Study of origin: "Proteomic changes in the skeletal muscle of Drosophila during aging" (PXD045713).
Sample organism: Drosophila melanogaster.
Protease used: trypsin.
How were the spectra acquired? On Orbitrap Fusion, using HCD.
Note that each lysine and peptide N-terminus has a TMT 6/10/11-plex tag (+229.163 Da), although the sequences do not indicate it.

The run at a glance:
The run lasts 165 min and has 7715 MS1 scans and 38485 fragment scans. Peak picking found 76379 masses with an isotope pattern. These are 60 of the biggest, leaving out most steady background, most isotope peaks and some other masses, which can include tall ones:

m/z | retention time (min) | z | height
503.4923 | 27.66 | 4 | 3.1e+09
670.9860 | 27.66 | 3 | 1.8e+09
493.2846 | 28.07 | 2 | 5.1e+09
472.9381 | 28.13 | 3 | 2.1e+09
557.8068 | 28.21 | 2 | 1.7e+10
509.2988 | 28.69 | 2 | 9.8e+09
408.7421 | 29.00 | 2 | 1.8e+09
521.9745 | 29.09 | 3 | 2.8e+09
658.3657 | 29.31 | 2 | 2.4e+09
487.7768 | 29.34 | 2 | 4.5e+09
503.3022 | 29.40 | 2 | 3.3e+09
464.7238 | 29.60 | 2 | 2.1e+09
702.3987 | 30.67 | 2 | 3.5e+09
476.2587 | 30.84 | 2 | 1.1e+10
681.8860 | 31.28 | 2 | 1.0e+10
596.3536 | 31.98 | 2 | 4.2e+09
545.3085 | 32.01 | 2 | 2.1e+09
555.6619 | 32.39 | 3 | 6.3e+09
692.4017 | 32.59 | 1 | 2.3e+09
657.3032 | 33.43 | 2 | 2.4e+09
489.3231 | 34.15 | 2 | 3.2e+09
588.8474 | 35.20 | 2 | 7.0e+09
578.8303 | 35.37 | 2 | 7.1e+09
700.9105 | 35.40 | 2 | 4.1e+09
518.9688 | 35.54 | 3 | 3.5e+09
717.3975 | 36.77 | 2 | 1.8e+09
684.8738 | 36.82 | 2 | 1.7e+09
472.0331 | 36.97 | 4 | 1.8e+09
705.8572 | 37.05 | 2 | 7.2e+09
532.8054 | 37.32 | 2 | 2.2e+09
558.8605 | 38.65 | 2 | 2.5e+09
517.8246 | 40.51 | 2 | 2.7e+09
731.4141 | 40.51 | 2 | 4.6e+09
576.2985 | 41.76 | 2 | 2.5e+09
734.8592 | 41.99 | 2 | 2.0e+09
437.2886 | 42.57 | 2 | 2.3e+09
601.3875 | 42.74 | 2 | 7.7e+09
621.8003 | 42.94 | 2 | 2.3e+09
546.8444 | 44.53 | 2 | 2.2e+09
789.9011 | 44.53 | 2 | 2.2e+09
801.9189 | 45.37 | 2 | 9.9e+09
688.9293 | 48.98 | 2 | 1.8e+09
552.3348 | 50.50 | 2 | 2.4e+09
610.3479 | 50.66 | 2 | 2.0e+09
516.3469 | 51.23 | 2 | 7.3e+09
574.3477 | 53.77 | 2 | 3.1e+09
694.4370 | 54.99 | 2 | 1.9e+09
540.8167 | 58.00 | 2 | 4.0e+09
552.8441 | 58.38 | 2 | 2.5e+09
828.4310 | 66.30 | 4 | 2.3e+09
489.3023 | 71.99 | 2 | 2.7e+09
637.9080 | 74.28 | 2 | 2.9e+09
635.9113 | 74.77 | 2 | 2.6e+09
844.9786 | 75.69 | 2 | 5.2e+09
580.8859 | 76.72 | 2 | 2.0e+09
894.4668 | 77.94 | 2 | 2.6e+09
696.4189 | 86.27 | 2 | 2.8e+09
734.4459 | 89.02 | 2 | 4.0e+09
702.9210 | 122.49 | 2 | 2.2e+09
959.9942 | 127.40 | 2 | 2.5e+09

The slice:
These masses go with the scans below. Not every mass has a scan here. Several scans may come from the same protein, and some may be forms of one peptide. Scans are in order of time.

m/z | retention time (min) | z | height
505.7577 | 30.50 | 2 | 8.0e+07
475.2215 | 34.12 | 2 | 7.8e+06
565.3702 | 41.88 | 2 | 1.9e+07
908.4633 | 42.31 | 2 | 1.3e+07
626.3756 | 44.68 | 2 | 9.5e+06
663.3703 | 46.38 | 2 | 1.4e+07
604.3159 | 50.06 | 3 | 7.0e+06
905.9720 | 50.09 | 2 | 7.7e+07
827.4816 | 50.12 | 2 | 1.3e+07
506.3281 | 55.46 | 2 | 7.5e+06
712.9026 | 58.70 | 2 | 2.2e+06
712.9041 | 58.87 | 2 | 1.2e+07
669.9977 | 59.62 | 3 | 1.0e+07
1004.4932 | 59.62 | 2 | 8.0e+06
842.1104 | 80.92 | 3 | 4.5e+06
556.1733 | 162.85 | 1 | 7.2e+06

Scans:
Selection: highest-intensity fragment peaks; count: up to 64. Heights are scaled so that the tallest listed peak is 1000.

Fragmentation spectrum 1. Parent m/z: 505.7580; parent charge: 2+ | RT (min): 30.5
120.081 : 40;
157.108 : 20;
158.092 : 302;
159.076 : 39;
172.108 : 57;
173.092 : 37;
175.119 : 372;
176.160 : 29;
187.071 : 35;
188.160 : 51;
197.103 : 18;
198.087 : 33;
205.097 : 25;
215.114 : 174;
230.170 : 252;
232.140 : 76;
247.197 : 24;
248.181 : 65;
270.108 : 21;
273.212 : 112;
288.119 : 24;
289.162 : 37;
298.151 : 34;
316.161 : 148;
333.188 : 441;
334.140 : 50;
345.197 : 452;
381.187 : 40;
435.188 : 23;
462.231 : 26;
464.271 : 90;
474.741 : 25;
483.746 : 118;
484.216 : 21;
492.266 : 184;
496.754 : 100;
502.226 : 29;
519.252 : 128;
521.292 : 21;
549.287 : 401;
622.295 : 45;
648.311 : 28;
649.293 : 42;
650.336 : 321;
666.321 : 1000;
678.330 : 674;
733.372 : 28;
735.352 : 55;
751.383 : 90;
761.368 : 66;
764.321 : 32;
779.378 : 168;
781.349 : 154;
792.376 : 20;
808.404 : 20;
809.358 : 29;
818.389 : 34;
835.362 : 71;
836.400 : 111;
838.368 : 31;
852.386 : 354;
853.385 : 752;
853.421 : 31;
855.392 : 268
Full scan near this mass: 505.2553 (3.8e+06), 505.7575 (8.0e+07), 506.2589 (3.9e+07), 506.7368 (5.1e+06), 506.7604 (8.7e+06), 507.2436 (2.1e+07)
Suggested sequence: DFGETGR
Confidence in the match: near certain, 99%
Alternatives: none in contention
Protein: EG:BACR7A4.9 protein (EG:BACR7A4.9, Q9NF72)
Fragment assignments: [(175.119, "y1 +R"), (232.140, "y2 +G"), (333.188, "y3 +T"), (462.231, "y4 +E"), (519.252, "y5 +G"), (666.321, "y6 +F"), (345.197, "b1 +D"), (492.266, "b2 +F"), (549.287, "b3 +G"), (678.330, "b4 +E"), (779.378, "b5 +T"), (836.400, "b6 +G"), (157.108, "y1-H2O"), (158.092, "y1-NH3"), (215.114, "y2-NH3"), (316.161, "y3-NH3"), (502.226, "y5-NH3"), (648.311, "y6-H2O"), (649.293, "y6-NH3"), (761.368, "b5-H2O"), (818.389, "b6-H2O"), (464.271, "a2"), (521.292, "a3"), (650.336, "a4"), (751.383, "a5"), (808.404, "a6"), (496.754, "precursor-H2O++"), (159.076, "int(TG)"), (187.071, "int(GE)"), (205.097, "int(FG)"), (270.108, "int(GET-H2O)"), (288.119, "int(GET)"), (334.140, "int(FGE)"), (435.188, "int(FGET)"), (120.081, "Imm-F"), (230.170, "whole tag")]

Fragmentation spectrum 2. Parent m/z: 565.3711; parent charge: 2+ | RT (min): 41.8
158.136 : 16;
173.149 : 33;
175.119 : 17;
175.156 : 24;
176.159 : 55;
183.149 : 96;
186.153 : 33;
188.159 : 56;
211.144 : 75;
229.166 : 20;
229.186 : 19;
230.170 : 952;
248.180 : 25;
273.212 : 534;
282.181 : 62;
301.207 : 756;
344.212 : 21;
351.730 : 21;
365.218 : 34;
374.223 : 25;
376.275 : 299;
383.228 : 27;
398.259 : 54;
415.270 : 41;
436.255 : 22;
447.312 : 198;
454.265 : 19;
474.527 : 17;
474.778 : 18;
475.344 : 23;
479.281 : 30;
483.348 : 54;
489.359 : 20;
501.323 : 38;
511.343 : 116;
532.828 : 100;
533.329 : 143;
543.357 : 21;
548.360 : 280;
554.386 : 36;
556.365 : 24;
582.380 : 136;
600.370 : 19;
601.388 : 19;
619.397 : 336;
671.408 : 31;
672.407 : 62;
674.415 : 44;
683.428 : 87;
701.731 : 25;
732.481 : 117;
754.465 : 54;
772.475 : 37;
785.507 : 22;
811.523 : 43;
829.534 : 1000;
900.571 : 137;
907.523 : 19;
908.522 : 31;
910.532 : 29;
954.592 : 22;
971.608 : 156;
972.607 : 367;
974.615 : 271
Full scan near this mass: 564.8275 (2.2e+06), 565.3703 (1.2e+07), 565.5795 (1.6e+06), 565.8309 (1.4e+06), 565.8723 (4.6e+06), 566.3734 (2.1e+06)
Suggested sequence: APLATAK
Confidence in the match: very likely, 95%
Alternatives: none in contention
Protein: Solute carrier family 35 member B1 homolog (meigo, Q9VDD7)
Fragment assignments: [(376.275, "y1 +K"), (447.312, "y2 +A"), (548.360, "y3 +T"), (619.397, "y4 +A"), (732.481, "y5 +L"), (829.534, "y6 +P"), (415.270, "y6++"), (301.207, "b1 +A"), (398.259, "b2 +P"), (511.343, "b3 +L"), (582.380, "b4 +A"), (683.428, "b5 +T"), (754.465, "b6 +A"), (601.388, "y4-H2O"), (811.523, "y6-H2O"), (273.212, "a1"), (483.348, "a3"), (554.386, "a4"), (556.365, "precursor-H2O++"), (183.149, "int(PL-CO)"), (211.144, "int(PL)"), (282.181, "int(PLA)"), (383.228, "int(PLAT)"), (454.265, "int(PLATA)"), (230.170, "whole tag")]

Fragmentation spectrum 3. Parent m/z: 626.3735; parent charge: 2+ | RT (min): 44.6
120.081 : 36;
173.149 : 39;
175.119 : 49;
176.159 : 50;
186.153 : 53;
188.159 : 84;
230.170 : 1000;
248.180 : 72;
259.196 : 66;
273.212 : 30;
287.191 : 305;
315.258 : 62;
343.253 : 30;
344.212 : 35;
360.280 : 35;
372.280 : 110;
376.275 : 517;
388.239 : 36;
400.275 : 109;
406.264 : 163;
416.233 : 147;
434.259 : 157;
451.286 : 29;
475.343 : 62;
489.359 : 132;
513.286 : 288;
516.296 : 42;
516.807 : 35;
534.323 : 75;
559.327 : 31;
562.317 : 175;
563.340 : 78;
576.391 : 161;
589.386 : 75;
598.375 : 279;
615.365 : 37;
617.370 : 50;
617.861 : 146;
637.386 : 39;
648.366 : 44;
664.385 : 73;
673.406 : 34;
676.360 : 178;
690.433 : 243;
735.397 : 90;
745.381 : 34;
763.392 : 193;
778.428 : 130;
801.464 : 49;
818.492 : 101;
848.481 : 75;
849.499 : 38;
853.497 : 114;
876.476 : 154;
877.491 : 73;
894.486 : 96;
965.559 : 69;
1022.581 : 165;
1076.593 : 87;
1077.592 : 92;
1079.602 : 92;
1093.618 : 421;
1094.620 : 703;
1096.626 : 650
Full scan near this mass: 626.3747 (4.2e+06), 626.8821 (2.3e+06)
Suggested sequence: GFQNSLK
Confidence in the match: very likely, 95%
Alternatives: none in contention
Protein: Selenide, water dikinase 2 (Sps2, Q9VKY8)
Fragment assignments: [(376.275, "y1 +K"), (489.359, "y2 +L"), (576.391, "y3 +S"), (690.433, "y4 +N"), (818.492, "y5 +Q"), (965.559, "y6 +F"), (287.191, "b1 +G"), (434.259, "b2 +F"), (562.317, "b3 +Q"), (676.360, "b4 +N"), (763.392, "b5 +S"), (876.476, "b6 +L"), (673.406, "y4-NH3"), (801.464, "y5-NH3"), (745.381, "b5-H2O"), (259.196, "a1"), (406.264, "a2"), (534.323, "a3"), (648.366, "a4"), (735.397, "a5"), (848.481, "a6"), (617.370, "precursor-H2O++"), (617.861, "precursor-NH3++"), (120.081, "Imm-F"), (230.170, "whole tag")]

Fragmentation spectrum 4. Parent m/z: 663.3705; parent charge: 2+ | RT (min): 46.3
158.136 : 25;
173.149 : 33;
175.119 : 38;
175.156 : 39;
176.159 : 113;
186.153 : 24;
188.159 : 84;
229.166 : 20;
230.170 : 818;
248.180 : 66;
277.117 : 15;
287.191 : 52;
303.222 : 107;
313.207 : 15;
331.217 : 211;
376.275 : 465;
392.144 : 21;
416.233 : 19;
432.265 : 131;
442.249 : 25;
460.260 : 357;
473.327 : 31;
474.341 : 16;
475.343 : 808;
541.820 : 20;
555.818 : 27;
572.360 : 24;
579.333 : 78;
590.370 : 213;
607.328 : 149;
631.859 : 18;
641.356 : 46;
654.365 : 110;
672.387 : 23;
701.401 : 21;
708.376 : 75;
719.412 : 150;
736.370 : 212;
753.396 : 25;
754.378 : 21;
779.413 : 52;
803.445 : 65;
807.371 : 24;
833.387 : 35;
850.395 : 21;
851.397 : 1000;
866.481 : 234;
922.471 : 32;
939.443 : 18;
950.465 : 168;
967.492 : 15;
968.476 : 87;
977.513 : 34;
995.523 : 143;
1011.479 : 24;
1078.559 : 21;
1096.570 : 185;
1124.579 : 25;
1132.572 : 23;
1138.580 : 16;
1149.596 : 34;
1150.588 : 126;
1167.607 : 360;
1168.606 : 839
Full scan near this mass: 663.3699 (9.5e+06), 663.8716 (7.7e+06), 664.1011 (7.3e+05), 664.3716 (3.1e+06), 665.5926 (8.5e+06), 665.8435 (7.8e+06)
Suggested sequence: TEFEDVK
Confidence in the match: near certain, 99%
Alternatives: none in contention
Protein: EG:BACR7A4.9 protein (EG:BACR7A4.9, Q9NF72)
Fragment assignments: [(376.275, "y1 +K"), (475.343, "y2 +V"), (590.370, "y3 +D"), (719.412, "y4 +E"), (866.481, "y5 +F"), (995.523, "y6 +E"), (331.217, "b1 +T"), (460.260, "b2 +E"), (607.328, "b3 +F"), (736.370, "b4 +E"), (851.397, "b5 +D"), (950.465, "b6 +V"), (572.360, "y3-H2O"), (701.401, "y4-H2O"), (977.513, "y6-H2O"), (442.249, "b2-H2O"), (833.387, "b5-H2O"), (303.222, "a1"), (432.265, "a2"), (579.333, "a3"), (708.376, "a4"), (922.471, "a6"), (654.365, "precursor-H2O++"), (277.117, "int(EF)"), (392.144, "int(FED)"), (230.170, "whole tag")]

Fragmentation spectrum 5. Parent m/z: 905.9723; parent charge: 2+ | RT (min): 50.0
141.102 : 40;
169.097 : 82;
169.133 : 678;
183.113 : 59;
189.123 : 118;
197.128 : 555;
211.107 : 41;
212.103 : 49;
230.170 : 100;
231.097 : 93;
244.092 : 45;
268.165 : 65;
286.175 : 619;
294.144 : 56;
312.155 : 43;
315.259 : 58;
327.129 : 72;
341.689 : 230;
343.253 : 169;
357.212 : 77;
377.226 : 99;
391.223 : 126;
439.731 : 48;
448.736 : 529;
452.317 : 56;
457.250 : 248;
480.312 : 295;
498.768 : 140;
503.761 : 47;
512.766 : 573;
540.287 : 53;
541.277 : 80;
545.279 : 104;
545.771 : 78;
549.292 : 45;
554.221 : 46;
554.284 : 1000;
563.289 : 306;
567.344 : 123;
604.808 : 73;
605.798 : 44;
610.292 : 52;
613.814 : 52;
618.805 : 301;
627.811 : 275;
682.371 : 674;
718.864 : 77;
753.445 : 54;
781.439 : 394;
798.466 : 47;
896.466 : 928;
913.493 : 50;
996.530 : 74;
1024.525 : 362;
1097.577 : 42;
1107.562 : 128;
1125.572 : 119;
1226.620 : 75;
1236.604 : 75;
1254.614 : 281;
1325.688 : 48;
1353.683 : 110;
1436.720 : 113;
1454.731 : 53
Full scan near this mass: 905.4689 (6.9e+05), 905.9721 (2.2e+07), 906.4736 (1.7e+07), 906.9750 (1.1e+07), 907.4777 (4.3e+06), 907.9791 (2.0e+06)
Suggested sequence: LHSDVDQTEVTAPVA
Confidence in the match: near certain, 99%
Alternatives: none in contention
Protein: GM14286p (Pdp, Q9W3Q1)
Fragment assignments: [(189.123, "y2 +VA"), (286.175, "y3 +P"), (357.212, "y4 +A"), (343.253, "b1 +L"), (480.312, "b2 +H"), (567.344, "b3 +S"), (682.371, "b4 +D"), (781.439, "b5 +V"), (896.466, "b6 +D"), (1024.525, "b7 +Q"), (512.766, "b7++"), (1125.572, "b8 +T"), (563.289, "b8++"), (1254.614, "b9 +E"), (627.811, "b9++"), (1353.683, "b10 +V"), (1454.731, "b11 +T"), (268.165, "y3-H2O"), (503.761, "b7-H2O++"), (1107.562, "b8-H2O"), (554.284, "b8-H2O++"), (1236.604, "b9-H2O"), (618.805, "b9-H2O++"), (1436.720, "b11-H2O"), (718.864, "b11-H2O++"), (315.259, "a1"), (452.317, "a2"), (753.445, "a5"), (996.530, "a7"), (1097.577, "a8"), (1226.620, "a9"), (1325.688, "a10"), (141.102, "int(AP-CO)"), (169.097, "int(AP)"), (169.133, "int(PV-CO)"), (197.128, "int(PV)"), (231.097, "int(TE)"), (244.092, "int(DQ)"), (230.170, "whole tag")]

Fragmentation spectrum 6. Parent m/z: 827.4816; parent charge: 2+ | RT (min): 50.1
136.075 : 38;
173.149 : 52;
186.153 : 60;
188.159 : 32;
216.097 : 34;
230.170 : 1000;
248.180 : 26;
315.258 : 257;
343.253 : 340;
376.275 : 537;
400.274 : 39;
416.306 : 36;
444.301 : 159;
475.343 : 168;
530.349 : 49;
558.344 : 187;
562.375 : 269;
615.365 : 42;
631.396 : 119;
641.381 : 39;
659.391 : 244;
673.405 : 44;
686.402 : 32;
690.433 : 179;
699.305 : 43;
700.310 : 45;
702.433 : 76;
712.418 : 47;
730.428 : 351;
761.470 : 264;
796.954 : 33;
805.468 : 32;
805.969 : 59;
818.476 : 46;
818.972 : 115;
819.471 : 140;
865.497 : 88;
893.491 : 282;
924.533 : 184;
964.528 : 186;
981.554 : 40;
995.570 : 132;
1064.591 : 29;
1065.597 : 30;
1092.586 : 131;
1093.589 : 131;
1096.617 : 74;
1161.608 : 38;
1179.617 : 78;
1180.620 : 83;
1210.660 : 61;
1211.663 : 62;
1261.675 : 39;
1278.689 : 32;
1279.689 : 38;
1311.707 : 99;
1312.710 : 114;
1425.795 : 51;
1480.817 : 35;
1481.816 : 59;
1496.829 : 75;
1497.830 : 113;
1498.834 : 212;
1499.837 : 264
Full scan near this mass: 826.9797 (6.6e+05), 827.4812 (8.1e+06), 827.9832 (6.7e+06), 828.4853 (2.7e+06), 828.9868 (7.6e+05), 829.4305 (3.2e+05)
Suggested sequence: LTNTAYAQSVK
Confidence in the match: near certain, 99%
Alternatives: none in contention
Protein: Large ribosomal subunit protein mL46 (mRpL46, Q9W086)
Fragment assignments: [(376.275, "y1 +K"), (475.343, "y2 +V"), (562.375, "y3 +S"), (690.433, "y4 +Q"), (761.470, "y5 +A"), (924.533, "y6 +Y"), (995.570, "y7 +A"), (1096.617, "y8 +T"), (1210.660, "y9 +N"), (1311.707, "y10 +T"), (343.253, "b1 +L"), (444.301, "b2 +T"), (558.344, "b3 +N"), (659.391, "b4 +T"), (730.428, "b5 +A"), (893.491, "b6 +Y"), (964.528, "b7 +A"), (1092.586, "b8 +Q"), (1179.617, "b9 +S"), (1278.689, "b10 +V"), (673.405, "y4-NH3"), (641.381, "b4-H2O"), (712.418, "b5-H2O"), (1161.608, "b9-H2O"), (315.258, "a1"), (416.306, "a2"), (530.349, "a3"), (631.396, "a4"), (702.433, "a5"), (865.497, "a6"), (1064.591, "a8"), (818.476, "precursor-H2O++"), (818.972, "precursor-NH3++"), (216.097, "int(TN)"), (136.075, "Imm-Y"), (230.170, "whole tag"), (819.471, "precursor-NH3++ isotope"), (1065.597, "a8 isotope"), (1093.589, "b8 isotope"), (1180.620, "b9 isotope"), (1211.663, "y9 isotope"), (1279.689, "b10 isotope"), (1312.710, "y10 isotope")]

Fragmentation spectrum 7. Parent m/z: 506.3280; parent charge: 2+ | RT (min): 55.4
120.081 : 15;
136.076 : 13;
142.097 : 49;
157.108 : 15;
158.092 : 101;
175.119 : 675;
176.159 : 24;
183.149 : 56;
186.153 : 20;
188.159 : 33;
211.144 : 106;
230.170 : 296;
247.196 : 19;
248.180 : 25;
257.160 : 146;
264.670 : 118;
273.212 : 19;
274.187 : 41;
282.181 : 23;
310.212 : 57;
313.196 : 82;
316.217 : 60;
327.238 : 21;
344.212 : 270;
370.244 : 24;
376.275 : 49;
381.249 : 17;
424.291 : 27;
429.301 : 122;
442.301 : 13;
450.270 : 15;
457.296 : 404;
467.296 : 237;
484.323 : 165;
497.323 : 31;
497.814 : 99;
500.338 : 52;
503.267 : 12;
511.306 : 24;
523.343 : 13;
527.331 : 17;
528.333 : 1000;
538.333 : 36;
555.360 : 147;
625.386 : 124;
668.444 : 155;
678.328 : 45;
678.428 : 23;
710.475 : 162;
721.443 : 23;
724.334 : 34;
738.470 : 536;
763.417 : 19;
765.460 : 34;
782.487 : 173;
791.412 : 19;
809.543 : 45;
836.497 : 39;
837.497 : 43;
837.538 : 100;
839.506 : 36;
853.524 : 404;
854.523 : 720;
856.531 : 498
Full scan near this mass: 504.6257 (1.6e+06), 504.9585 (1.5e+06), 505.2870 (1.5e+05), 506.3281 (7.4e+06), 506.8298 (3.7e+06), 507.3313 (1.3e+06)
Suggested sequence: NLAPLVR
Confidence in the match: near certain, 99%
Alternatives: none in contention
Protein: GTPase activating protein and centrosome-associated, isoform B (GAPcenA, A8JNN5)
Fragment assignments: [(175.119, "y1 +R"), (274.187, "y2 +V"), (484.323, "y4 +PL"), (555.360, "y5 +A"), (668.444, "y6 +L"), (344.212, "b1 +N"), (457.296, "b2 +L"), (528.333, "b3 +A"), (625.386, "b4 +P"), (738.470, "b5 +L"), (837.538, "b6 +V"), (157.108, "y1-H2O"), (158.092, "y1-NH3"), (257.160, "y2-NH3"), (370.244, "y3-NH3"), (467.296, "y4-NH3"), (538.333, "y5-NH3"), (511.306, "b3-NH3"), (721.443, "b5-NH3"), (316.217, "a1"), (429.301, "a2"), (500.338, "a3"), (710.475, "a5"), (809.543, "a6"), (497.323, "precursor-H2O++"), (497.814, "precursor-NH3++"), (183.149, "int(PL-CO)"), (211.144, "int(PL)"), (282.181, "int(LAP)"), (310.212, "int(PLV)"), (381.249, "int(APLV)"), (230.170, "whole tag")]

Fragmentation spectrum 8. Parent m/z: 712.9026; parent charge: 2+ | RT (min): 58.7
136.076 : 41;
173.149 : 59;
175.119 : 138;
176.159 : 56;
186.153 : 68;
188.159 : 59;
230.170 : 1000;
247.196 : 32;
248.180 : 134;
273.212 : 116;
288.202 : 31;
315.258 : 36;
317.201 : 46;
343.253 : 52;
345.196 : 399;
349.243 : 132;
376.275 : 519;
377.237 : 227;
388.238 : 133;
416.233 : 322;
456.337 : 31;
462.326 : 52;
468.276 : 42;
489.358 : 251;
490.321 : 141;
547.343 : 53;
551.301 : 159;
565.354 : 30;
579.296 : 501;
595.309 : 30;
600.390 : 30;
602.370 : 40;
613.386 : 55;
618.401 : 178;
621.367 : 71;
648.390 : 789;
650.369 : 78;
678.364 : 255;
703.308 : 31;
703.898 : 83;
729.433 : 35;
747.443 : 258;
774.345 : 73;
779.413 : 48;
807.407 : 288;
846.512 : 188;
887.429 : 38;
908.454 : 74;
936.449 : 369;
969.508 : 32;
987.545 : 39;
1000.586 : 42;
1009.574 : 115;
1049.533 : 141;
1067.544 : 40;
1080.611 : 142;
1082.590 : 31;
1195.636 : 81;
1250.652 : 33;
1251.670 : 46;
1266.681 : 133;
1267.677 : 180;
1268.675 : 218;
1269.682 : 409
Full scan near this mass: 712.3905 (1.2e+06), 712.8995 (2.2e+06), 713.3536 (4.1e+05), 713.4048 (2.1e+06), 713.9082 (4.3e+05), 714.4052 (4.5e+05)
Suggested sequence: DAYVEELK
Confidence in the match: near certain, 99%
Alternatives: none in contention
Protein: Large ribosomal subunit protein mL46 (mRpL46, Q9W086)
Fragment assignments: [(376.275, "y1 +K"), (489.358, "y2 +L"), (618.401, "y3 +E"), (747.443, "y4 +E"), (846.512, "y5 +V"), (1009.574, "y6 +Y"), (1080.611, "y7 +A"), (345.196, "b1 +D"), (416.233, "b2 +A"), (579.296, "b3 +Y"), (678.364, "b4 +V"), (807.407, "b5 +E"), (936.449, "b6 +E"), (1049.533, "b7 +L"), (600.390, "y3-H2O"), (729.433, "y4-H2O"), (317.201, "a1"), (388.238, "a2"), (551.301, "a3"), (650.369, "a4"), (779.413, "a5"), (908.454, "a6"), (703.898, "precursor-H2O++"), (136.076, "Imm-Y"), (230.170, "whole tag")]

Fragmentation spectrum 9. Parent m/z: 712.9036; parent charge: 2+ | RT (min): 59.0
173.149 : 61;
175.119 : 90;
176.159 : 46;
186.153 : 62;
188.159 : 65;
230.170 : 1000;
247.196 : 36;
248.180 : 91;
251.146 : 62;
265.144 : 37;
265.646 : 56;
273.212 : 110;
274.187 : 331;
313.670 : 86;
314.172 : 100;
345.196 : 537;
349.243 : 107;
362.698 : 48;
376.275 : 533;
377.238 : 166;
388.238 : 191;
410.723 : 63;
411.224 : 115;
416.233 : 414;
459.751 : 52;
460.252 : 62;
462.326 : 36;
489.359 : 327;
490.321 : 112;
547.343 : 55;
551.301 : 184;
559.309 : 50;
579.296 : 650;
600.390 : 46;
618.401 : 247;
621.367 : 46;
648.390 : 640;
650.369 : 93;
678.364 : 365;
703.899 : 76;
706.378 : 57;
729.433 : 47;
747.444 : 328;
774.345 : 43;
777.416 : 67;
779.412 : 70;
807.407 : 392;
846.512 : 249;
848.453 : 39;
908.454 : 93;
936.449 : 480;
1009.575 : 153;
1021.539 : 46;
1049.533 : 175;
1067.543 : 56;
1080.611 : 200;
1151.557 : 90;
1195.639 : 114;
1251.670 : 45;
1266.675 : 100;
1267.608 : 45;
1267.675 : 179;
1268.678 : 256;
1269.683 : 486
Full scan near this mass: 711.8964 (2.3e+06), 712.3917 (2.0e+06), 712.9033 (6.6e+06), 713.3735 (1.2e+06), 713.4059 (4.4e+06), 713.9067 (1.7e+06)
The same precursor as scan 8 and at about the same time. Recurring here: that scan's b7, y1, y2, y3, y4, y5, y6 and y7.
Suggested sequence: DAYVEELK
Confidence in the match: near certain, 99%
Alternatives: none in contention
Protein: Large ribosomal subunit protein mL46 (mRpL46, Q9W086)
Fragment assignments: [(376.275, "y1 +K"), (489.359, "y2 +L"), (618.401, "y3 +E"), (747.444, "y4 +E"), (846.512, "y5 +V"), (1009.575, "y6 +Y"), (1080.611, "y7 +A"), (345.196, "b1 +D"), (416.233, "b2 +A"), (579.296, "b3 +Y"), (678.364, "b4 +V"), (807.407, "b5 +E"), (936.449, "b6 +E"), (1049.533, "b7 +L"), (600.390, "y3-H2O"), (729.433, "y4-H2O"), (388.238, "a2"), (551.301, "a3"), (650.369, "a4"), (779.412, "a5"), (908.454, "a6"), (1021.539, "a7"), (703.899, "precursor-H2O++"), (230.170, "whole tag")]

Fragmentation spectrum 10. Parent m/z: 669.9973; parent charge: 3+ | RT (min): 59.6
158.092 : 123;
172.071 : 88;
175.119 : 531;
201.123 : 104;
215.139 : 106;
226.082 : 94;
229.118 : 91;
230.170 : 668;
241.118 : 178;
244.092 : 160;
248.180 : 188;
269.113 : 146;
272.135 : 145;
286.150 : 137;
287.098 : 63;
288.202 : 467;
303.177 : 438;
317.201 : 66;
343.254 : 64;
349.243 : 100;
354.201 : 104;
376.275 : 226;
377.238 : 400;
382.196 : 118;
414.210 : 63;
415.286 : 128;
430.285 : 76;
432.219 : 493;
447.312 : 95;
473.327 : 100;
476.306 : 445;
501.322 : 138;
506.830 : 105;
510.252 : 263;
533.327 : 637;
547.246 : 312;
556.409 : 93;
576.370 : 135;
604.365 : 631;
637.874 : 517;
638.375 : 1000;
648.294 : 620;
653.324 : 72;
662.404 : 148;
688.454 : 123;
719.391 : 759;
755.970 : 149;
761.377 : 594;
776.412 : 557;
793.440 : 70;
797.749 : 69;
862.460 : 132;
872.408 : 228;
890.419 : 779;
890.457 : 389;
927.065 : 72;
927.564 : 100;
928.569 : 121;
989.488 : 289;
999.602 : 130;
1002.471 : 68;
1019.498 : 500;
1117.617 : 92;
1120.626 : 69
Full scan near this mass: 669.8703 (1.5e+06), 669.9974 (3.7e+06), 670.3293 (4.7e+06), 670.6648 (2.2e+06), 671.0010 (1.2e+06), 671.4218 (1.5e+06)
Suggested sequence: FVGADGNEVELTDEQR
Confidence in the match: near certain, 99%
Alternatives: none in contention
Protein: Centrosome-associated zinc finger protein Cp190 (Cp190, Q24478)
Fragment assignments: [(175.119, "y1 +R"), (303.177, "y2 +Q"), (432.219, "y3 +E"), (547.246, "y4 +D"), (648.294, "y5 +T"), (761.377, "y6 +L"), (890.419, "y7 +E"), (989.488, "y8 +V"), (377.238, "b1 +F"), (476.306, "b2 +V"), (533.327, "b3 +G"), (604.365, "b4 +A"), (719.391, "b5 +D"), (776.412, "b6 +G"), (890.457, "b7 +N"), (1019.498, "b8 +E"), (158.092, "y1-NH3"), (286.150, "y2-NH3"), (414.210, "y3-H2O"), (872.408, "y7-H2O"), (1002.471, "b8-NH3"), (349.243, "a1"), (576.370, "a4"), (862.460, "a7"), (172.071, "int(GN)"), (201.123, "int(EV-CO)"), (215.139, "int(LT)"), (226.082, "int(NE-H2O)"), (229.118, "int(EV)"), (244.092, "int(NE)"), (287.098, "int(DGN)"), (230.170, "whole tag")]

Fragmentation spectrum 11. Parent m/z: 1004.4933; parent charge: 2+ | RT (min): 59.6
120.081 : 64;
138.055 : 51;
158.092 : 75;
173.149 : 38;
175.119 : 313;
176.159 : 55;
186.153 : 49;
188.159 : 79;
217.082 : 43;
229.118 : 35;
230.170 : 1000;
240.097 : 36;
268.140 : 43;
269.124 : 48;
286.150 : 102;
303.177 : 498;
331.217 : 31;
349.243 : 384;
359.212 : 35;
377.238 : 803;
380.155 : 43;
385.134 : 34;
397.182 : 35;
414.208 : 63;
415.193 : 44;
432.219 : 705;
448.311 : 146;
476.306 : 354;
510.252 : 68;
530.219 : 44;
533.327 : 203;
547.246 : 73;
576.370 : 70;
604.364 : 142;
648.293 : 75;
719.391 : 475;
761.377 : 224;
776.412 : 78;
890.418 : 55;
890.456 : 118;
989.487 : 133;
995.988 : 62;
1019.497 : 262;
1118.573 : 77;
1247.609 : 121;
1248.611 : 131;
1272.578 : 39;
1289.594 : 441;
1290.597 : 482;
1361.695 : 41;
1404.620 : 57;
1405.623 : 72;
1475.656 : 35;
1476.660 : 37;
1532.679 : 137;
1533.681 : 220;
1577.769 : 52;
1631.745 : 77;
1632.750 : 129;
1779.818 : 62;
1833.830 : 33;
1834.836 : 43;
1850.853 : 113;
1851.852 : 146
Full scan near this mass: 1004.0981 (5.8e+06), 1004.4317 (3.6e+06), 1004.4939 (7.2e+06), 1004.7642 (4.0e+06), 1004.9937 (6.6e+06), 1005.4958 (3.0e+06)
The same neutral mass as scan 10, at another charge and at about the same time. Recurring here: that scan's y1, y2, y3, y4, y5, y6, y7 and y8.
Suggested sequence: FVGADGNEVELTDEQR
Confidence in the match: near certain, 99%
Alternatives: none in contention
Protein: Centrosome-associated zinc finger protein Cp190 (Cp190, Q24478)
Fragment assignments: [(175.119, "y1 +R"), (303.177, "y2 +Q"), (432.219, "y3 +E"), (547.246, "y4 +D"), (648.293, "y5 +T"), (761.377, "y6 +L"), (890.418, "y7 +E"), (989.487, "y8 +V"), (1289.594, "y11 +GNE"), (1404.620, "y12 +D"), (1475.656, "y13 +A"), (1532.679, "y14 +G"), (1631.745, "y15 +V"), (377.238, "b1 +F"), (476.306, "b2 +V"), (533.327, "b3 +G"), (604.364, "b4 +A"), (719.391, "b5 +D"), (776.412, "b6 +G"), (890.456, "b7 +N"), (1019.497, "b8 +E"), (1118.573, "b9 +V"), (1247.609, "b10 +E"), (158.092, "y1-NH3"), (286.150, "y2-NH3"), (414.208, "y3-H2O"), (415.193, "y3-NH3"), (530.219, "y4-NH3"), (1272.578, "y11-NH3"), (349.243, "a1"), (448.311, "a2"), (576.370, "a4"), (995.988, "precursor-NH3++"), (217.082, "int(TD)"), (229.118, "int(EV)"), (120.081, "Imm-F"), (230.170, "whole tag"), (1248.611, "b10 isotope"), (1290.597, "y11 isotope"), (1405.623, "y12 isotope"), (1476.660, "y13 isotope"), (1533.681, "y14 isotope"), (1632.750, "y15 isotope")]

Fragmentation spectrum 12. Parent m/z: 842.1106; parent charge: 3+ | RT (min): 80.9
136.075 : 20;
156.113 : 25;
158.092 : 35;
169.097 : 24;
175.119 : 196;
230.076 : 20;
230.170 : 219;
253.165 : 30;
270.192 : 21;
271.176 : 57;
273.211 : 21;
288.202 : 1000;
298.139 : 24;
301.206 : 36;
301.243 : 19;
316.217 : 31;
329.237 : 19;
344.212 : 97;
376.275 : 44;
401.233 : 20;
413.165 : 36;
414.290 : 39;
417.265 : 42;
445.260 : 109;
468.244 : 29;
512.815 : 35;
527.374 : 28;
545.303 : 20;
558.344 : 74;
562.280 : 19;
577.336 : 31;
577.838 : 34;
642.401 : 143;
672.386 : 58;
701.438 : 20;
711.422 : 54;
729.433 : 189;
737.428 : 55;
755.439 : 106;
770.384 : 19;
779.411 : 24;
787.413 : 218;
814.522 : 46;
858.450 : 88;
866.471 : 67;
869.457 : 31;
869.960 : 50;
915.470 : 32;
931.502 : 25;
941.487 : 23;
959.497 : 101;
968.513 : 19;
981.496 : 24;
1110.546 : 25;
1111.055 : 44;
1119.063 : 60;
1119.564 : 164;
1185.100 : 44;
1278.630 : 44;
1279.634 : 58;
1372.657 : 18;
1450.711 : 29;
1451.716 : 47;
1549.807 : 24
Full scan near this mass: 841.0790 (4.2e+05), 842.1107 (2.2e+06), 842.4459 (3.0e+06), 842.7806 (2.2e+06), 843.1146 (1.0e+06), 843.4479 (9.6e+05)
Suggested sequence: NTLNDATPAEDELRPLAADLR
Confidence in the match: near certain, 99%
Alternatives: none in contention
Protein: RING-type E3 ubiquitin transferase (Dmel\CG2681, Q9W4W4)
Fragment assignments: [(175.119, "y1 +R"), (288.202, "y2 +L"), (545.303, "y5 +AAD"), (755.439, "y7 +PL"), (512.815, "y9++ +LR"), (577.336, "y10++ +E"), (869.457, "y16++"), (344.212, "b1 +N"), (445.260, "b2 +T"), (558.344, "b3 +L"), (672.386, "b4 +N"), (787.413, "b5 +D"), (858.450, "b6 +A"), (959.497, "b7 +T"), (1119.063, "b19++"), (158.092, "y1-NH3"), (270.192, "y2-H2O"), (271.176, "y2-NH3"), (737.428, "y7-H2O"), (770.384, "b5-NH3"), (941.487, "b7-H2O"), (316.217, "a1"), (417.265, "a2"), (931.502, "a7"), (169.097, "int(PA)"), (230.076, "int(ND)"), (298.139, "int(PAE)"), (413.165, "int(PAED)"), (468.244, "int(PLAAD)"), (230.170, "whole tag"), (577.838, "y10++ isotope"), (869.960, "y16++ isotope")]

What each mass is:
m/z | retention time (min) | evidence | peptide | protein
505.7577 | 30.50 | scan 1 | DFGETGR | EG:BACR7A4.9
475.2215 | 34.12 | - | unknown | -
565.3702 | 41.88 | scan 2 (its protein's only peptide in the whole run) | APLATAK | meigo (rests on one peptide)
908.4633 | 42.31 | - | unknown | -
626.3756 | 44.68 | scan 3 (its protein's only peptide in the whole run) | GFQNSLK | Sps2 (rests on one peptide)
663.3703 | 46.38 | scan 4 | TEFEDVK | EG:BACR7A4.9
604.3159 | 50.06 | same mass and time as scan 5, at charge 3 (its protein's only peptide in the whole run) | LHSDVDQTEVTAPVA | Pdp (rests on one peptide)
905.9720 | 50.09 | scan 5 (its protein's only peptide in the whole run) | LHSDVDQTEVTAPVA | Pdp (rests on one peptide)
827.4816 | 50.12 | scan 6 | LTNTAYAQSVK | mRpL46
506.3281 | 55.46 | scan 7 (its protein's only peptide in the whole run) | NLAPLVR | GAPcenA (rests on one peptide)
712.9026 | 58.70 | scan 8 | DAYVEELK | mRpL46
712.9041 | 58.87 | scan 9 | DAYVEELK | mRpL46
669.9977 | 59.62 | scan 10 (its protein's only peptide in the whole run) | FVGADGNEVELTDEQR | Cp190 (rests on one peptide)
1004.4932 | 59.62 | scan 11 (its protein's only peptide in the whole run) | FVGADGNEVELTDEQR | Cp190 (rests on one peptide)
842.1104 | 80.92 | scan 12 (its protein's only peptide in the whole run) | NTLNDATPAEDELRPLAADLR | RING-type E3 ubiquitin transferase (Q9W4W4) (rests on one peptide)
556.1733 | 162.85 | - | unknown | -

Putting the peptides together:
- Scans 1 and 4: 2 peptides of EG:BACR7A4.9 protein (EG:BACR7A4.9, Q9NF72). These scans cover residues 208-214 and 232-238 of its 504 residues.
- Scans 6, 8 and 9: 2 peptides of Large ribosomal subunit protein mL46 (mRpL46, Q9W086). These scans cover residues 105-112 and 244-254 of its 258 residues.